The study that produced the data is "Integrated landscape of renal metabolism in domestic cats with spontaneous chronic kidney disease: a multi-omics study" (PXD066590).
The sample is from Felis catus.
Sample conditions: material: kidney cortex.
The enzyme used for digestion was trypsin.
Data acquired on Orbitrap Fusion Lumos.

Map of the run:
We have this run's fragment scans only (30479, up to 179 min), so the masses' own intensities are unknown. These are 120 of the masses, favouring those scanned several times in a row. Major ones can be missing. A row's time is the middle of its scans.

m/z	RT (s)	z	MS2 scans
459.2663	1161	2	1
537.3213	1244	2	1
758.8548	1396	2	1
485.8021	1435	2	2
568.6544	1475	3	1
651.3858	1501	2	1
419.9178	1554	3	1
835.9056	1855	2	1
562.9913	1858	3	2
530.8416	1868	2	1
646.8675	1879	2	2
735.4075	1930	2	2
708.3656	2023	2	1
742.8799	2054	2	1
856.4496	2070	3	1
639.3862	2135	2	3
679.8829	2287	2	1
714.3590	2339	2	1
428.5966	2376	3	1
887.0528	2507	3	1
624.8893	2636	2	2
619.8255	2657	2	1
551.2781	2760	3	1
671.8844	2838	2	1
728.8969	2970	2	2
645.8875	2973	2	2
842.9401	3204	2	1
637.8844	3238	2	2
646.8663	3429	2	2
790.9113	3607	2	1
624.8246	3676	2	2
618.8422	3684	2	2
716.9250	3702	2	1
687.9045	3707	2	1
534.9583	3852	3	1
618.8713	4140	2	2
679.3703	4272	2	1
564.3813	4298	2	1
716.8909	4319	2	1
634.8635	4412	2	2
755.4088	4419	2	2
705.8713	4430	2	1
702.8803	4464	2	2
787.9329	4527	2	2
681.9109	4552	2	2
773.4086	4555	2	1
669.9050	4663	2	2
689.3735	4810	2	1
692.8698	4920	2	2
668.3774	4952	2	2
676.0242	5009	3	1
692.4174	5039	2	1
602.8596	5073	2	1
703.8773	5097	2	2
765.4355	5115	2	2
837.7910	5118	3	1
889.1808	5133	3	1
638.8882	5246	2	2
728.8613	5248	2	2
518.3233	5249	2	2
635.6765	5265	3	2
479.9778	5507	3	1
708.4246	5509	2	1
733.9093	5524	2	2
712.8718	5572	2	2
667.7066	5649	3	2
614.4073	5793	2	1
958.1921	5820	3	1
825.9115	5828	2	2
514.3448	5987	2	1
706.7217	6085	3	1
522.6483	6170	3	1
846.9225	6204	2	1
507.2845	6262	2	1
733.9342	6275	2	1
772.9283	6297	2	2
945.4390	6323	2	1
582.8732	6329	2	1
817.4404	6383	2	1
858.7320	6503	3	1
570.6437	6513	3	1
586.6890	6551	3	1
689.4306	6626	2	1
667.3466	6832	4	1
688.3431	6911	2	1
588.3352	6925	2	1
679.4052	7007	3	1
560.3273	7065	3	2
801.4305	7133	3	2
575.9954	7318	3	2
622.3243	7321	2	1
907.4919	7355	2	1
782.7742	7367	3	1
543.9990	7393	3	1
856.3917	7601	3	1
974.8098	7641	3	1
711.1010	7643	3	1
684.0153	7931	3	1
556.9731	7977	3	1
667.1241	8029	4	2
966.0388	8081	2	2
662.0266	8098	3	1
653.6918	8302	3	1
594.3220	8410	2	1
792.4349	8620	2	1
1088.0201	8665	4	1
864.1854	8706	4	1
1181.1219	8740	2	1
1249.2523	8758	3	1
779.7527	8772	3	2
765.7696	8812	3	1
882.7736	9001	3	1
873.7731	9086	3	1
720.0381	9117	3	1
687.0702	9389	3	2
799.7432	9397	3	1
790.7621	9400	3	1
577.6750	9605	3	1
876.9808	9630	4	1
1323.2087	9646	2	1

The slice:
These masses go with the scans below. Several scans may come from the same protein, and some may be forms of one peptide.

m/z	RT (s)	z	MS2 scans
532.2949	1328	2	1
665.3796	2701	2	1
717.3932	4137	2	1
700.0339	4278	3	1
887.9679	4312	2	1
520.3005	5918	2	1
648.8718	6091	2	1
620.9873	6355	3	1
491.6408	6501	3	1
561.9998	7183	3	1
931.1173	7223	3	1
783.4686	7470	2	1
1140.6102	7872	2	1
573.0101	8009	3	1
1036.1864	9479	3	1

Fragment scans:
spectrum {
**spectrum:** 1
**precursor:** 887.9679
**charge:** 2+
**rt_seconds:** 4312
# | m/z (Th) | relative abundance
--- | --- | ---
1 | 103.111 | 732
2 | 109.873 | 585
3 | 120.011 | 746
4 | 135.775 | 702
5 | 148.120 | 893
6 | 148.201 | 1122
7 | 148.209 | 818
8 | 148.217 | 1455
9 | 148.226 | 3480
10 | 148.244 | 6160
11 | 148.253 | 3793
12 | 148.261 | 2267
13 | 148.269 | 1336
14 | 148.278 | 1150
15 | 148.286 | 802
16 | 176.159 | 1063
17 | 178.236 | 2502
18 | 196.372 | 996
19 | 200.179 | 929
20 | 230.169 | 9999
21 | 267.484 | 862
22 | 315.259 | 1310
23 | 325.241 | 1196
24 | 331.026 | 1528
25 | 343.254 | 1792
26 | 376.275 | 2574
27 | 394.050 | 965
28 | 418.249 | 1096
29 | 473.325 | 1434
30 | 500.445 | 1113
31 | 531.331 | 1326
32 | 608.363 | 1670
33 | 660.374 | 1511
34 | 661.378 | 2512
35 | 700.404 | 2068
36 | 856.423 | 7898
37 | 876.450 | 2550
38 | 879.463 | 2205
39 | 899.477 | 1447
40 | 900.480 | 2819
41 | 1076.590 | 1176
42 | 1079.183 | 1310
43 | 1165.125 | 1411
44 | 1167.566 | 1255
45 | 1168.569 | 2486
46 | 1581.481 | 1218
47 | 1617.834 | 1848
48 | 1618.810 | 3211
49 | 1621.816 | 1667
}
Assignments:
ion	m/z
y1 +K[+229.1629]	376.275
y3 +MT	608.363
y5 +YQ	899.477
b2 +[+229.1629]-ST	418.249
b3 +L	531.331
b4 +E	660.374
b6 +TD	876.450
b8 +YQ	1167.566
parent-NH3^2	879.463
cleaved tag	230.169
Rank 1: [+229.1629]-STLETDYQMTK[+229.1629]
ID confidence: very strong, 99%
Protein: Adenosine deaminase (ADA, A0ABI7YI20)

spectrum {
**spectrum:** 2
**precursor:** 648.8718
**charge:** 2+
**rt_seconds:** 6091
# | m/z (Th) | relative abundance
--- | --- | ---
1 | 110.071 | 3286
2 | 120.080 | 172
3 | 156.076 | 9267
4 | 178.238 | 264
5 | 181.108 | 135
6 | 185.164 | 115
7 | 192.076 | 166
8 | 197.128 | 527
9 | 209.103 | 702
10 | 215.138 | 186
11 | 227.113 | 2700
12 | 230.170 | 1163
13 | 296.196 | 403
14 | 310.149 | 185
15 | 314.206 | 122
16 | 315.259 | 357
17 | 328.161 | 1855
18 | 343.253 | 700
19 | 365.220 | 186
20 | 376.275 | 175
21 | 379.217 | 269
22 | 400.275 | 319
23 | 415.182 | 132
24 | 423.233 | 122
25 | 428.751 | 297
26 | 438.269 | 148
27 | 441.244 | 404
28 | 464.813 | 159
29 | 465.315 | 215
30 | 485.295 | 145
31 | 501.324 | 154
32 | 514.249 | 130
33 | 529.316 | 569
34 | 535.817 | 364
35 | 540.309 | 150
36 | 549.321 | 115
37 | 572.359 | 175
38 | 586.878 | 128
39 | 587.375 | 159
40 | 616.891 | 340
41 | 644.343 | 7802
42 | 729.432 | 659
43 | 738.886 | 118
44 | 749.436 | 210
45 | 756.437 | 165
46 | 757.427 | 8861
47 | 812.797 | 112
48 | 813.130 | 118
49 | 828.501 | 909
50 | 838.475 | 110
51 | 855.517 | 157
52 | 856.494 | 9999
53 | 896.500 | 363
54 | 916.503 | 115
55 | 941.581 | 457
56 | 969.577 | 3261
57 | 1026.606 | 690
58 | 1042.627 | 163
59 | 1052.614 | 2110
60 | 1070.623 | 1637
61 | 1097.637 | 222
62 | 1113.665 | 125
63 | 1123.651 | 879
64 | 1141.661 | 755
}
Assignments:
ion	m/z
y1 +H	156.076
y2 +A	227.113
y3 +T	328.161
y4 +I	441.244
y5 +V	540.309
b1 +[+229.1629]-I	343.253
b2 +G	400.275
b3 +E	529.316
b4 +D	644.343
b5 +I	757.427
b6 +V	856.494
b7 +I	969.577
b8 +T	1070.623
b9 +A	1141.661
y2-H2O	209.103
y3-H2O	310.149
y4-H2O	423.233
b8-H2O	1052.614
b9-H2O	1123.651
a1	315.259
a3	501.324
a5	729.432
a6	828.501
a7	941.581
a8	1042.627
a9	1113.665
int IT-H2O	197.128
int IT	215.138
int VIT-H2O	296.196
int VIT	314.206
int GEDI	415.182
immonium H	110.071
cleaved tag	230.170
Rank 1: [+229.1629]-IGEDIVITAH
ID confidence: very strong, 99%
Protein: Thioesterase domain-containing protein (ACOT13, A0ABI7ZDU6)

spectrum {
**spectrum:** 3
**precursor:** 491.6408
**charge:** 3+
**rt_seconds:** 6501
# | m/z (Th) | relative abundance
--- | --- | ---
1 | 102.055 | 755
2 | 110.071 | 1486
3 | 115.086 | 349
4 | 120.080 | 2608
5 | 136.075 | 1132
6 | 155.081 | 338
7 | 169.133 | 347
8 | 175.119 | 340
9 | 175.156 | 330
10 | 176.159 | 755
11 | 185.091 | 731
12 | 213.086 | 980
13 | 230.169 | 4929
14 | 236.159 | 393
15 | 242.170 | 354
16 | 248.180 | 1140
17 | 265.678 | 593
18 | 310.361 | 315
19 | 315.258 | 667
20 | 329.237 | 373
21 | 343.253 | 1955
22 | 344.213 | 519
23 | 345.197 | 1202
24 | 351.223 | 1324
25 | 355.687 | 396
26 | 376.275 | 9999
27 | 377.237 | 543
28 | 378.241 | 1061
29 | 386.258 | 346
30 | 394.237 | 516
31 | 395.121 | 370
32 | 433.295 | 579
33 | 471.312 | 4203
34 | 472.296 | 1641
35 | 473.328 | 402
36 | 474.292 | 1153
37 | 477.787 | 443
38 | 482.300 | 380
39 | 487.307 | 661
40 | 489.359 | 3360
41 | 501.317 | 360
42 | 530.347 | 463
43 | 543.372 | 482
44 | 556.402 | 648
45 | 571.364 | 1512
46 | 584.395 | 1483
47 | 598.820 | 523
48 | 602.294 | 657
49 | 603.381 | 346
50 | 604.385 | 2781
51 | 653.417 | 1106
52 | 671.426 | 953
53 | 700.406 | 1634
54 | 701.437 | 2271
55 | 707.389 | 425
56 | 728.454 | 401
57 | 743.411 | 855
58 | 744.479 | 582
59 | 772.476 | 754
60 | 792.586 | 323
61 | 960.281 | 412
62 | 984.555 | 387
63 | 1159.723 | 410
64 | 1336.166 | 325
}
Assignments:
ion	m/z
y1 +K[+229.1629]	376.275
y2 +I	489.359
y3 +D	604.385
y4 +P	701.437
y4^2	351.223
b1 +[+229.1629]-L	343.253
b2 +Q	471.312
b3 +I	584.395
b4 +S	671.426
b5 +T	772.476
b7 +PD	984.555
b4-H2O	653.417
a1	315.258
a3	556.402
a5	744.479
int PD-CO	185.091
int PD	213.086
cleaved tag	230.169
Rank 1: [+229.1629]-LQISTPDIK[+229.1629]
ID confidence: very strong, 99%
Protein: IRF tryptophan pentad repeat domain-containing protein (IRF6, A0ABI7WAL9)

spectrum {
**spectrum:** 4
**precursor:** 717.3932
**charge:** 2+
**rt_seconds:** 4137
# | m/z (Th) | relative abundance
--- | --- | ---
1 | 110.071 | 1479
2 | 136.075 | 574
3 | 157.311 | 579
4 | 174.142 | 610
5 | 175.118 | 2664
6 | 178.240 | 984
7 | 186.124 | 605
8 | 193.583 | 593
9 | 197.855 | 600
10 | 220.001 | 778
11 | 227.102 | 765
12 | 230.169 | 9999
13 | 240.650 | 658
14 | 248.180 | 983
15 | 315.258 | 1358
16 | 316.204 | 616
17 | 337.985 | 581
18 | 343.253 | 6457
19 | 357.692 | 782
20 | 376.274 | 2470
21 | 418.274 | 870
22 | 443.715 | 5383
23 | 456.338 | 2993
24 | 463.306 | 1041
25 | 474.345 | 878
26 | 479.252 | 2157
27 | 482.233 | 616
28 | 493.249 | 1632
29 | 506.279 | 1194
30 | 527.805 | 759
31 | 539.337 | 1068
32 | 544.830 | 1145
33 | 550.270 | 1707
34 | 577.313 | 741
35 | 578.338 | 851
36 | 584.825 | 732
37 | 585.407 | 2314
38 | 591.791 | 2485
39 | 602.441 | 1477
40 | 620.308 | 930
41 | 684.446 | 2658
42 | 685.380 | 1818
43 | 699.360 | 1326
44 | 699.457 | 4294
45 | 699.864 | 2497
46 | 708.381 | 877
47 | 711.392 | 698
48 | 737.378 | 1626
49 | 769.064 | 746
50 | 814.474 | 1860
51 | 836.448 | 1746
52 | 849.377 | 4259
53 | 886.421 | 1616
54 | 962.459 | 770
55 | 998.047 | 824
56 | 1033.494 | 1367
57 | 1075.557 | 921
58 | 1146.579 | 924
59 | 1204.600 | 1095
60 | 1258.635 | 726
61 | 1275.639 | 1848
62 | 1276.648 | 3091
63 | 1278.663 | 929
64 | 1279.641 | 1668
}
Assignments:
ion	m/z
y1 +R	175.118
y5	585.407
y7 +ND	814.474
b4	620.308
b6 +ND	849.377
b7 +I	962.459
b8 +A	1033.494
b9 +L	1146.579
parent-H2O^2	708.381
cleaved tag	230.169
Rank 1: [+229.1629]-STSDNDIALLR
ID confidence: very strong, 99%
Protein: Vitamin K-dependent protein C (PROC, A0ABI7YVW3)

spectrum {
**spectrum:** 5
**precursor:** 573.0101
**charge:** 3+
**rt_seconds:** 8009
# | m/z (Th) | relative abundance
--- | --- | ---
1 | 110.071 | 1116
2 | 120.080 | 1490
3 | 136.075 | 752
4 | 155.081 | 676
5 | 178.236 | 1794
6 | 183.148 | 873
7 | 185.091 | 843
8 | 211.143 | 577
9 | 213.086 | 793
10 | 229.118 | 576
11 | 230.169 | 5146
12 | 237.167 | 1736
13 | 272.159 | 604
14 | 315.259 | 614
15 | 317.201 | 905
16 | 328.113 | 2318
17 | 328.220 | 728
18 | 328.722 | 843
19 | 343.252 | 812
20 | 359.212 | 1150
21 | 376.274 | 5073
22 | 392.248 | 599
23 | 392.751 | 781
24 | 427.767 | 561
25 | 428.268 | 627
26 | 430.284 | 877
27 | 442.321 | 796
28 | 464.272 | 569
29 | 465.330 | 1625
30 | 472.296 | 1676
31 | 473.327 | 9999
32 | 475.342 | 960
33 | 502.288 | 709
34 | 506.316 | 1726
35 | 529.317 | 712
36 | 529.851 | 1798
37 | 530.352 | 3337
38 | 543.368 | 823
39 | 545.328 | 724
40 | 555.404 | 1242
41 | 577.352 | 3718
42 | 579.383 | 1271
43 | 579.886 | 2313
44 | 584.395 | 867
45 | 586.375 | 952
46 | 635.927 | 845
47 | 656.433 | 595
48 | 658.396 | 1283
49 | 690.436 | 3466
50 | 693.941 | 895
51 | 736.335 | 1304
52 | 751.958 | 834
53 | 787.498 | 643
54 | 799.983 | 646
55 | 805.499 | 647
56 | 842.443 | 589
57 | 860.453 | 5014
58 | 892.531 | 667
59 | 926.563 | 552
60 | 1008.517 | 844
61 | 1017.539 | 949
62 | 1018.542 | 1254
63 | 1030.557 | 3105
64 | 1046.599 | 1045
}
Assignments:
ion	m/z
y1 +K[+229.1629]	376.274
y2 +P	473.327
y2^2	237.167
b1 +[+229.1629]-S	317.201
b2 +L	430.284
b3 +L	543.368
b4 +D	658.396
b6 +SD	860.453
b8 +LG	1030.557
b6-H2O	842.443
int GLT	272.159
cleaved tag	230.169
Rank 1: [+229.1629]-SLLDSDLGLTPK[+229.1629]
ID confidence: very strong, 99%
Protein: Gamma-interferon-inducible protein 16 (ESCO2, A0ABI7XKR8)

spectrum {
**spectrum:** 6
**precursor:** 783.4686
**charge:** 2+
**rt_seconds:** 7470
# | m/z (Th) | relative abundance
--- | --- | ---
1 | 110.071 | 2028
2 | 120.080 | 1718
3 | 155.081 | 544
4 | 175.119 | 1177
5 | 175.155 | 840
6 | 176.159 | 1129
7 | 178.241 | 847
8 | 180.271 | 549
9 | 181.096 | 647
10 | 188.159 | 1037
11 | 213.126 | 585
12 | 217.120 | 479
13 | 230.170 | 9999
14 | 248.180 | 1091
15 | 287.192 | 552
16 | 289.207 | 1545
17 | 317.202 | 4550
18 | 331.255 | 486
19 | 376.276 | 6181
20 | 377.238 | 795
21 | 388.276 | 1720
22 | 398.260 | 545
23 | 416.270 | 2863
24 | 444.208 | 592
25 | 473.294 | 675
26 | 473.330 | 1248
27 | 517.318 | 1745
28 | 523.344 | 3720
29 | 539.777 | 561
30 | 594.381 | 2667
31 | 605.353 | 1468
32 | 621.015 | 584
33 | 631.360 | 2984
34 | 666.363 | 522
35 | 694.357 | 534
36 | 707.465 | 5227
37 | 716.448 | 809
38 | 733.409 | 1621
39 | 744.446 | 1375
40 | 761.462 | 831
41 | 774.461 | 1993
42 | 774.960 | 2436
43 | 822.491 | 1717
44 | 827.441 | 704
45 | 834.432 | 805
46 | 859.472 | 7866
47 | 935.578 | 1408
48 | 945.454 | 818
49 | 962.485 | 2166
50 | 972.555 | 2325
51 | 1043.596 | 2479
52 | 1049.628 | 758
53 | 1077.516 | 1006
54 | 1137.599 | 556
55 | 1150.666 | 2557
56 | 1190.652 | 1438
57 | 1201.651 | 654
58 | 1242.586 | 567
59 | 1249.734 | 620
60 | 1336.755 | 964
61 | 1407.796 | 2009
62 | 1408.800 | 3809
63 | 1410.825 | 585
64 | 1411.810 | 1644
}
Assignments:
ion	m/z
y1 +K[+229.1629]	376.276
y2 +F	523.344
y3 +A	594.381
y4 +L	707.465
y5 +D	822.491
y6 +L	935.578
y7 +N	1049.628
y8 +T	1150.666
y9 +V	1249.734
b1 +[+229.1629]-S	317.202
b2 +V	416.270
b3 +T	517.318
b4 +N	631.360
b5 +L	744.446
b6 +D	859.472
b7 +L	972.555
b8 +A	1043.596
b9 +F	1190.652
b2-H2O	398.260
a1	289.207
a2	388.276
a5	716.448
parent-H2O^2	774.461
parent-NH3^2	774.960
int TNLD	444.208
immonium F	120.080
cleaved tag	230.170
Rank 1: [+229.1629]-SVTNLDLAFK[+229.1629]
ID confidence: very strong, 99%
Protein: Beta-hexosaminidase (HEXA, G4XSV9)
Probably mixed in: [+229.1629]-FIDQPVC[+57.0215]FVGR/2 at m/z 783.92, with y1 175.119, b3 605.353, b4 733.409, y7 834.432, y8 962.485, y9 1077.516

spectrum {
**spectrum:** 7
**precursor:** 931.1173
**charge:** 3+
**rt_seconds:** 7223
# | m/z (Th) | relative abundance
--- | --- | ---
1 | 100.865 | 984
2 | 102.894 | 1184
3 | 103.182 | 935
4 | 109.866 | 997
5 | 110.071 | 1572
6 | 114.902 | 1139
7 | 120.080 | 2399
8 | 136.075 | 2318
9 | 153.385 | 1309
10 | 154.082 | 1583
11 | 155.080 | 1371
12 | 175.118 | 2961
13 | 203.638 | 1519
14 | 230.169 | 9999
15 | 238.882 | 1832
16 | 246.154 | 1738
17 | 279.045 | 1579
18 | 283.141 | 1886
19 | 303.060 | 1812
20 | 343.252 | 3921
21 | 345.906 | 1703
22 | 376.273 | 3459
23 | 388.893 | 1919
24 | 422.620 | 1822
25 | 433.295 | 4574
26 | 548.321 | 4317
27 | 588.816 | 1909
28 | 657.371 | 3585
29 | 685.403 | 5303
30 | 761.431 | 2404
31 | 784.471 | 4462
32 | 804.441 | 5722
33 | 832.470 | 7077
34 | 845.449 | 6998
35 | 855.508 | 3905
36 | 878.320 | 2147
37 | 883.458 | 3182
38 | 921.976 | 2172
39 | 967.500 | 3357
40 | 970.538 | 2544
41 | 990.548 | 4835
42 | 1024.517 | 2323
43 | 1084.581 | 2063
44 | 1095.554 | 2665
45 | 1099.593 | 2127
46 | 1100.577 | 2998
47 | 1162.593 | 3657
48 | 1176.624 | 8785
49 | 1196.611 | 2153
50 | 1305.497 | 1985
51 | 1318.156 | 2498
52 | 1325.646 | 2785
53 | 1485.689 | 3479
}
Assignments:
ion	m/z
y1 +K[+229.1629]	376.273
y2 +G	433.295
y3 +D	548.321
y5 +NV	761.431
y6 +A	832.470
b4	657.371
b5 +F	804.441
b6 +Y	967.500
b7 +G	1024.517
b8 +A	1095.554
b9 +T	1196.611
b10 +E	1325.646
b11 +C[+57.0215]	1485.689
immonium F	120.080
immonium Y	136.075
cleaved tag	230.169
Rank 1: [+229.1629]-QIGEFYGATEC[+57.0215]NC[+57.0215]SIANVDGK[+229.1629]
ID confidence: very strong, 98%
Protein: long-chain-fatty-acid--CoA ligase (SLC27A1, A0ABI8AAL1)

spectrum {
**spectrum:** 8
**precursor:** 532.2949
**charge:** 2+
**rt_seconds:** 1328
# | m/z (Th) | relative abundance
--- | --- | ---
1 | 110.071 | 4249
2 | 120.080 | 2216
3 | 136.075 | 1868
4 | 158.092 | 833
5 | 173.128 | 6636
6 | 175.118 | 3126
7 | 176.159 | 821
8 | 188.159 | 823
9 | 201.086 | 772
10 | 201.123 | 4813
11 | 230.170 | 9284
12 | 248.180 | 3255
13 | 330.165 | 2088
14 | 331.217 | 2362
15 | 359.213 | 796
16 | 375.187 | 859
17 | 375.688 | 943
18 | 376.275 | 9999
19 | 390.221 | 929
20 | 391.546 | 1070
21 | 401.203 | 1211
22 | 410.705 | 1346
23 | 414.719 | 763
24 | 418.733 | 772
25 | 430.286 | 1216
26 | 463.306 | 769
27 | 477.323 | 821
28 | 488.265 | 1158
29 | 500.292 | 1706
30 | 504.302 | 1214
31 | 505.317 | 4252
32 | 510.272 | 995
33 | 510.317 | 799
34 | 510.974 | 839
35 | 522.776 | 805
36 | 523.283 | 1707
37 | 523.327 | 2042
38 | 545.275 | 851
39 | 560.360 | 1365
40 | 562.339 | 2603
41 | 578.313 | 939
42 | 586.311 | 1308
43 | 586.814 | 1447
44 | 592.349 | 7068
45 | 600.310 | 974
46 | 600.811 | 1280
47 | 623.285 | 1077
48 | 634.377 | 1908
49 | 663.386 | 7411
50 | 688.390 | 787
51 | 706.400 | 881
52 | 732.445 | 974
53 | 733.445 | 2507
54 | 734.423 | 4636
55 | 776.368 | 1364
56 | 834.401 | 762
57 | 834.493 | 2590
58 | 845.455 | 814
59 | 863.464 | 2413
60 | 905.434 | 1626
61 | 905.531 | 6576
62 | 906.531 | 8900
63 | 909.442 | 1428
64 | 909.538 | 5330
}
Assignments:
ion	m/z
y1 +K[+229.1629]	376.275
y2 +E	505.317
y3 +S	592.349
y4 +A	663.386
y5 +A	734.423
y6 +E	863.464
b2 +SL	201.123
b3 +E	330.165
b4 +A	401.203
y6-H2O	845.455
a2	173.128
cleaved tag	230.170
Rank 1: SLEAASEK[+229.1629]
ID confidence: very strong, 99%
Protein: Tropomyosin 4 (TPM4, A0ABI7YWZ5)

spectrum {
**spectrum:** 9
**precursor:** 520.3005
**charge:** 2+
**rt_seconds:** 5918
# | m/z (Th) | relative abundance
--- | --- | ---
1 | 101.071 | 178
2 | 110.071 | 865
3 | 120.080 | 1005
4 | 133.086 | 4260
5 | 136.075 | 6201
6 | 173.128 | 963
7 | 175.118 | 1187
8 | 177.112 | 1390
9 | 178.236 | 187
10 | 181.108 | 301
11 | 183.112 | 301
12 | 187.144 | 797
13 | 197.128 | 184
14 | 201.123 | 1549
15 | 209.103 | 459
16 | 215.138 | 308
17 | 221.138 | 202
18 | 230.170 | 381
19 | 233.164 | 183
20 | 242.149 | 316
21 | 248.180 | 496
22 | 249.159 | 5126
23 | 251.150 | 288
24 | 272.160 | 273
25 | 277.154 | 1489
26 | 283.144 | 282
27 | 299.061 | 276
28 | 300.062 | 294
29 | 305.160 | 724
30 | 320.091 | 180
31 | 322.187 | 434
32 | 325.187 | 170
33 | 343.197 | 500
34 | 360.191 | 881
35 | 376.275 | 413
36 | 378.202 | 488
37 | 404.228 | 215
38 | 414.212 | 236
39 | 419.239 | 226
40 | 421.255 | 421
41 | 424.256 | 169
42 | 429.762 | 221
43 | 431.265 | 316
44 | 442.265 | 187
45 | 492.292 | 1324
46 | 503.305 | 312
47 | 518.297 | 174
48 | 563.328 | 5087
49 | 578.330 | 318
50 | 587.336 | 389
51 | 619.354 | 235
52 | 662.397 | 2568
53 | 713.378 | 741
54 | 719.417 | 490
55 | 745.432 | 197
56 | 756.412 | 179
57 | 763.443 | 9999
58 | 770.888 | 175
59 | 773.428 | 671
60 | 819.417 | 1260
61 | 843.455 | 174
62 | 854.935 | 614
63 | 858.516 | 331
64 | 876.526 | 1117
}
Assignments: no assignments
Rank 1: unassigned

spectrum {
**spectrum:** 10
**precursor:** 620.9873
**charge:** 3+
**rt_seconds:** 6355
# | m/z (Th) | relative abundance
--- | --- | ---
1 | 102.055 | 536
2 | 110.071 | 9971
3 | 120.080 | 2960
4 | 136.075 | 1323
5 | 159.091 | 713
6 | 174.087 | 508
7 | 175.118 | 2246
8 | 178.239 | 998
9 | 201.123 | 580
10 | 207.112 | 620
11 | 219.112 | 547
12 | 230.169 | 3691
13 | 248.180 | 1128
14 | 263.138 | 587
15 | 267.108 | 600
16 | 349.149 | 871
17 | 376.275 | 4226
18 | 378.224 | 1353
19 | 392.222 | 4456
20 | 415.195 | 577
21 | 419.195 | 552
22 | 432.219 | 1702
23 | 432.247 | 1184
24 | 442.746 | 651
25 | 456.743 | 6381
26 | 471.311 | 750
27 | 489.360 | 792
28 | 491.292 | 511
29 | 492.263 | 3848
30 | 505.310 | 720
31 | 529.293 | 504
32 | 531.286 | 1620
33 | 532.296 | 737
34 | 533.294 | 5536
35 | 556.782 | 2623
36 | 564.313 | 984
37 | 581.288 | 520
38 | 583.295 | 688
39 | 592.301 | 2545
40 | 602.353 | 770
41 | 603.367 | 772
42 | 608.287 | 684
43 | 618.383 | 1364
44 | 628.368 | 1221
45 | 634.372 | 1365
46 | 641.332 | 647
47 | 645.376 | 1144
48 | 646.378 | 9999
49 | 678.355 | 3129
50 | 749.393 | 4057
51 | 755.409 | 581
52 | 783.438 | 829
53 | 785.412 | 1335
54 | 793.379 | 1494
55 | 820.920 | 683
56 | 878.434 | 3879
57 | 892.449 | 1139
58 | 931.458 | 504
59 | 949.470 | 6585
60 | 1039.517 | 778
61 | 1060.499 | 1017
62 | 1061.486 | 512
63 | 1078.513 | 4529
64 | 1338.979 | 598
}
Assignments:
ion	m/z
y1 +R	175.118
y4 +GAE	432.219
y5 +V	531.286
y6 +F	678.355
y7 +A	749.393
y8 +E	878.434
y9 +A	949.470
y10 +E	1078.513
y11^2 +H	608.287
b2 +[+229.1629]-AM	432.247
b3 +T	533.294
b4 +L	646.378
b5 +H	783.438
b5^2	392.222
b6^2 +E	456.743
b7^2 +A	492.263
b8^2 +E	556.782
b9^2 +A	592.301
y4-NH3	415.195
y9-H2O	931.458
y10-H2O	1060.499
y10-NH3	1061.486
b4-H2O	628.368
b9-H2O^2	583.295
a4	618.383
int AF	219.112
int HE	267.108
immonium E	102.055
immonium H	110.071
immonium F	120.080
cleaved tag	230.169
Rank 1: [+229.1629]-AMTLHEAEAFVGAER
ID confidence: very strong, 99%
Protein: Sema domain-containing protein (UBA7, A0ABI7ZKW7)

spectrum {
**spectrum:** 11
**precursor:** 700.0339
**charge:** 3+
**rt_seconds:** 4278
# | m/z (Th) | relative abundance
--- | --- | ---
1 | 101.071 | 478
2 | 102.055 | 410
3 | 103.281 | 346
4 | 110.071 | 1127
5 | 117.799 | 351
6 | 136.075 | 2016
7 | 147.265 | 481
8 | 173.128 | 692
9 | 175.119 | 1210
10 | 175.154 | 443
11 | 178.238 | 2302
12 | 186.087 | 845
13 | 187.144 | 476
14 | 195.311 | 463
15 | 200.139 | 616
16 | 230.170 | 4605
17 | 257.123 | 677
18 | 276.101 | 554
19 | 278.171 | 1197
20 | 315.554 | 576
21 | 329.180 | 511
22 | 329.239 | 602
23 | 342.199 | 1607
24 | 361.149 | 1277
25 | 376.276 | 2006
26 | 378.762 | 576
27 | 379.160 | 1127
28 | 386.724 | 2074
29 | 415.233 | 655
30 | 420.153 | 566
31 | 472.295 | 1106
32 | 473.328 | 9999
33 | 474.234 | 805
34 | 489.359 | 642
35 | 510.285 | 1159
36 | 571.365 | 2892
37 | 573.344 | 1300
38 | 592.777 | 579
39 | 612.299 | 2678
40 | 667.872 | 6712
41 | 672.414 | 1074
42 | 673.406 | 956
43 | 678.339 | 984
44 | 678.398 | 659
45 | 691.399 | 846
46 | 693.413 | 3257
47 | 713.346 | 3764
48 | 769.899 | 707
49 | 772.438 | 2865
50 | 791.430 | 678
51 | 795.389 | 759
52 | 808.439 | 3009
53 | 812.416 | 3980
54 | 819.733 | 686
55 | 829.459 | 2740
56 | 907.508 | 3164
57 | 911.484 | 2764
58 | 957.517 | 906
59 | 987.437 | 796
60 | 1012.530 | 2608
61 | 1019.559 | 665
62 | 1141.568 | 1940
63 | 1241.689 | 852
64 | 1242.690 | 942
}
Assignments:
ion	m/z
y1 +R	175.119
y5	612.299
y6 +T	713.346
y7 +V	812.416
y8 +V	911.484
y9 +T	1012.530
y10 +E	1141.568
b2 +[+229.1629]-EL	472.295
b3 +T	573.344
b5 +QA	772.438
b6 +G	829.459
b7 +Q	957.517
y7-NH3	795.389
int QAG	257.123
immonium Q	101.071
immonium E	102.055
immonium H	110.071
cleaved tag	230.170
Rank 1: [+229.1629]-ELTQAGQETVVTGWGHR
ID confidence: very strong, 99%
Protein: Vitamin K-dependent protein C (PROC, A0ABI7YVW3)

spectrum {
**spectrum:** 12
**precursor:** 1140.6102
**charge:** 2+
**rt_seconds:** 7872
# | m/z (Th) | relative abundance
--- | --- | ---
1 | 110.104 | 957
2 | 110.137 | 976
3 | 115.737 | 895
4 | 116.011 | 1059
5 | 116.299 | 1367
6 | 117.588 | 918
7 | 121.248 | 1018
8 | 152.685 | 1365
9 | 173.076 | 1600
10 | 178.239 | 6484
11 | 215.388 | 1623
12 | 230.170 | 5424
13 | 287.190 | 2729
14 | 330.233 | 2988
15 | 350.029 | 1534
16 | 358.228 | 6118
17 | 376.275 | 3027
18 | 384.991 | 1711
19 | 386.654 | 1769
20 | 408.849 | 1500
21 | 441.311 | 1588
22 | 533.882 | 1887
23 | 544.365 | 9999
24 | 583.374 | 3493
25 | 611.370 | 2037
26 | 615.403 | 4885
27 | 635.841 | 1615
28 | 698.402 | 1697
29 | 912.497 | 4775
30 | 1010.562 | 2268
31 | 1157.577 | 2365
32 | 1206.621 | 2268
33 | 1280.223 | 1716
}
Assignments:
ion	m/z
y1 +K[+229.1629]	376.275
y3 +PA	544.365
y4 +A	615.403
y7 +TYM	1010.562
b1 +[+229.1629]-G	287.190
b2 +A	358.228
b5 +PGV	611.370
b6 +S	698.402
b8 +VD	912.497
b10 +MN	1157.577
a2	330.233
a5	583.374
cleaved tag	230.170
Rank 1: [+229.1629]-GAPGVSVDMNITYMAPAK[+229.1629]
ID confidence: very strong, 99%
Protein: Thioesterase domain-containing protein (ACOT13, A0ABI7ZDU6)

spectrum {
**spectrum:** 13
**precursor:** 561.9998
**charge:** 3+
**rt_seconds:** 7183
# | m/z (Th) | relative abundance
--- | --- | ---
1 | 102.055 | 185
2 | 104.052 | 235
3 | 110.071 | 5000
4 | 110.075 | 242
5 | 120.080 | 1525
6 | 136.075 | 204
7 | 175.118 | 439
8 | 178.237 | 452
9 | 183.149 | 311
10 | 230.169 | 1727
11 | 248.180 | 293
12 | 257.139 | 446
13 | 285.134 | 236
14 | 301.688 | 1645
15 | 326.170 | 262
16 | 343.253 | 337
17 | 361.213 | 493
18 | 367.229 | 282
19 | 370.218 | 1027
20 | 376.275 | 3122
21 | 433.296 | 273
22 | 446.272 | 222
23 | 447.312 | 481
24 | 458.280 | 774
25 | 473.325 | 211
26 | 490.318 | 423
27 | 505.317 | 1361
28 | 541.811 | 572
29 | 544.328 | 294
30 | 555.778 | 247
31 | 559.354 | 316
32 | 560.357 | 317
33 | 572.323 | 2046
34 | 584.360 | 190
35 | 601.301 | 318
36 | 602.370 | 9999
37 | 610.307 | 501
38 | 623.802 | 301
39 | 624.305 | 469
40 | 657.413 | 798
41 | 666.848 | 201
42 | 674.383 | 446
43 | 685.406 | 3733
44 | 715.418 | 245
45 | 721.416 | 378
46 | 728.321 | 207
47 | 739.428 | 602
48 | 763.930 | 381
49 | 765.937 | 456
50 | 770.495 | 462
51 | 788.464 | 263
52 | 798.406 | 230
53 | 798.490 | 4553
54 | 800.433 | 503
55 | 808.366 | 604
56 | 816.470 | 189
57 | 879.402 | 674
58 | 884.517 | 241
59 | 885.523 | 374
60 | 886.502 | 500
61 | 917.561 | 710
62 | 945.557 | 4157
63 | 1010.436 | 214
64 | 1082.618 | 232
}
Assignments:
ion	m/z
y1 +K[+229.1629]	376.275
y2 +E	505.317
y3 +P	602.370
y3^2	301.688
y4 +H	739.428
y4^2	370.218
y5 +F	886.502
b1 +[+229.1629]-L	343.253
b2 +D	458.280
b3 +N	572.323
b4 +L	685.406
b5 +L	798.490
b6 +F	945.557
b7 +H	1082.618
b7^2	541.811
y3-H2O	584.360
y4-H2O	721.416
y4-H2O^2	361.213
a3	544.328
a4	657.413
a5	770.495
a6	917.561
int FH-CO	257.139
int FH	285.134
immonium E	102.055
immonium H	110.071
immonium F	120.080
cleaved tag	230.169
Rank 1: [+229.1629]-LDNLLFHPEK[+229.1629]
ID confidence: very strong, 99%
Protein: Aminoglycoside phosphotransferase domain-containing protein (ACAD10, A0ABI8ACX2)

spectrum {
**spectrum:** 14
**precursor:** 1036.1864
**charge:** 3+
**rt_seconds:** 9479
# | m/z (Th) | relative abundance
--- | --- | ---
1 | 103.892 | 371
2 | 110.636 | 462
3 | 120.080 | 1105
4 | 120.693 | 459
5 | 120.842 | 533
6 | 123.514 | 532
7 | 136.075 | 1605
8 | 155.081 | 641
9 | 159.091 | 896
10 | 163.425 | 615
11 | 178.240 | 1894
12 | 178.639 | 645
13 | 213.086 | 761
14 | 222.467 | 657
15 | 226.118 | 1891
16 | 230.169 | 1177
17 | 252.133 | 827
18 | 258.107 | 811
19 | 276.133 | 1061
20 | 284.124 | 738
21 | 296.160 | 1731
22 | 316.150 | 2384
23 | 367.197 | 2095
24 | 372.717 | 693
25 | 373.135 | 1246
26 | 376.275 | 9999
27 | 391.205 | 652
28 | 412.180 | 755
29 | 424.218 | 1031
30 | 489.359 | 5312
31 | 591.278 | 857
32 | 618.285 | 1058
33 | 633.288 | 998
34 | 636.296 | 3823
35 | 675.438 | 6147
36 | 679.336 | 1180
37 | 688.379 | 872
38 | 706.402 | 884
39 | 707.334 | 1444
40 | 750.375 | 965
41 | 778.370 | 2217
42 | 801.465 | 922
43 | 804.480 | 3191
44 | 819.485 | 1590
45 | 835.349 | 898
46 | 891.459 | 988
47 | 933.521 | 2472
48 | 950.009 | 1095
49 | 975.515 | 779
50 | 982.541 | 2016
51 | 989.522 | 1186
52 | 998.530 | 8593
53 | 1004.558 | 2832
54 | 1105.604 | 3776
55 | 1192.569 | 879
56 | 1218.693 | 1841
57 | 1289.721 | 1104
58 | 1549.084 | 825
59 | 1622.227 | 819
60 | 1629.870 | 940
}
Assignments:
ion	m/z
y1 +K[+229.1629]	376.275
y2 +L	489.359
y3 +W	675.438
y4 +E	804.480
y5 +E	933.521
y6 +A	1004.558
y7 +T	1105.604
y8 +L	1218.693
y9 +A	1289.721
y13	1629.870
y16^2 +PTA	950.009
y17^2 +P	998.530
b3 +SDL	316.150
b5 +FQ	591.278
b7 +ED	835.349
y17-H2O^2	989.522
int GP	155.081
int PD	213.086
int AGP	226.118
int QE	258.107
int FQ	276.133
int PDA	284.124
int PPT	296.160
int PPTA	367.197
int QED	373.135
int PPTAG	424.218
immonium F	120.080
immonium Y	136.075
immonium W	159.091
cleaved tag	230.169
Rank 1: SDLFQEDLYPPTAGPDAALTAEEWLK[+229.1629]
ID confidence: very strong, 99%
Protein: Coronin (CORO1A, A0ABI7ZW80)

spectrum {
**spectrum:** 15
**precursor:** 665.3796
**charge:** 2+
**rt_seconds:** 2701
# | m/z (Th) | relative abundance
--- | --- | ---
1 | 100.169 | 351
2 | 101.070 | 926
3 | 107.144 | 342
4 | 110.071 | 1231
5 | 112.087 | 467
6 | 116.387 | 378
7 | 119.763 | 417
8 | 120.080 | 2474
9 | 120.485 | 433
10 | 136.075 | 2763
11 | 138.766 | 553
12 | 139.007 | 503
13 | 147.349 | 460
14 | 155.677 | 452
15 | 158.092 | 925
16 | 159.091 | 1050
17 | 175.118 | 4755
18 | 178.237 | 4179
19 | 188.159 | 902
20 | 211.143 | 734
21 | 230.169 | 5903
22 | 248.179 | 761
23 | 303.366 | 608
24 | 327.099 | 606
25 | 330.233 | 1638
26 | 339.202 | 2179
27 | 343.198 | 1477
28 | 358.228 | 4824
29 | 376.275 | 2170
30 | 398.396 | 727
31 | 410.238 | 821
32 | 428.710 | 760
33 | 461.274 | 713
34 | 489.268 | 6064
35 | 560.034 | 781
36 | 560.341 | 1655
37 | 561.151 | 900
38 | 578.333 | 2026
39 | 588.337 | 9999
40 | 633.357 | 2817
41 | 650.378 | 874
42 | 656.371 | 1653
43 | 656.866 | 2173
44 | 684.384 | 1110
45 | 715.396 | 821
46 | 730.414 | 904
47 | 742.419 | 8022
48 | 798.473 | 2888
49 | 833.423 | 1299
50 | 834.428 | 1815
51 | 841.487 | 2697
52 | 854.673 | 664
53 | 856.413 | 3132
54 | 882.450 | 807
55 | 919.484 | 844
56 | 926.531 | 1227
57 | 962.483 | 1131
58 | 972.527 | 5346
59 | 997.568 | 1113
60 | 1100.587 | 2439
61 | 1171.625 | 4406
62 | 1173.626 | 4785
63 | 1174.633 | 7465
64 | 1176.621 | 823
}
Assignments:
ion	m/z
y1 +R	175.118
y7	742.419
y8 +V	841.487
y9 +M	972.527
b1 +[+229.1629]-Q	358.228
b2 +M	489.268
b3 +V	588.337
b5 +PL	798.473
b6 +Q	926.531
b7 +A	997.568
y1-NH3	158.092
a1	330.233
a2	461.274
a3	560.341
parent-H2O^2	656.371
parent-NH3^2	656.866
int PL	211.143
int PLQ	339.202
int PLQA	410.238
immonium Q	101.070
immonium R-NH3	112.087
cleaved tag	230.169
Rank 1: [+229.1629]-QMVPLQASAR
ID confidence: very strong, 99%
Protein: Major facilitator superfamily (MFS) profile domain-containing protein (SLC22A6, A0ABI7Z012)

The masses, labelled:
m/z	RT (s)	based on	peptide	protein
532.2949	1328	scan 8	SLEAASEK[+229.1629]	TPM4
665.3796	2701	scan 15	[+229.1629]-QMVPLQASAR	SLC22A6
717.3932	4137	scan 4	[+229.1629]-STSDNDIALLR	PROC
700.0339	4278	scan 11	[+229.1629]-ELTQAGQETVVTGWGHR	PROC
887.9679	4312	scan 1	[+229.1629]-STLETDYQMTK[+229.1629]	ADA
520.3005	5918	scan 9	unlabelled	-
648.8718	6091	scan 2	[+229.1629]-IGEDIVITAH	ACOT13
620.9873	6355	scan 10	[+229.1629]-AMTLHEAEAFVGAER	UBA7
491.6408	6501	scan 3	[+229.1629]-LQISTPDIK[+229.1629]	IRF6
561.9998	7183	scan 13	[+229.1629]-LDNLLFHPEK[+229.1629]	ACAD10
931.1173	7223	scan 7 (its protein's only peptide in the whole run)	[+229.1629]-QIGEFYGATEC[+57.0215]NC[+57.0215]SIANVDGK[+229.1629]	SLC27A1 (rests on one peptide)
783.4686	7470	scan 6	[+229.1629]-SVTNLDLAFK[+229.1629]	HEXA
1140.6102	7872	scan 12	[+229.1629]-GAPGVSVDMNITYMAPAK[+229.1629]	ACOT13
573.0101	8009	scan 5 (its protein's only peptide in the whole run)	[+229.1629]-SLLDSDLGLTPK[+229.1629]	ESCO2 (rests on one peptide)
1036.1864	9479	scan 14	SDLFQEDLYPPTAGPDAALTAEEWLK[+229.1629]	CORO1A

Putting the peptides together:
- Scans 2 and 12: 2 peptides of Thioesterase domain-containing protein (ACOT13, A0ABI7ZDU6). These scans cover residues 78-105 of its 145 residues.
- Scans 4 and 11: 2 peptides of Vitamin K-dependent protein C (PROC, A0ABI7YVW3). These scans cover residues 355-365 and 390-406 of its 518 residues.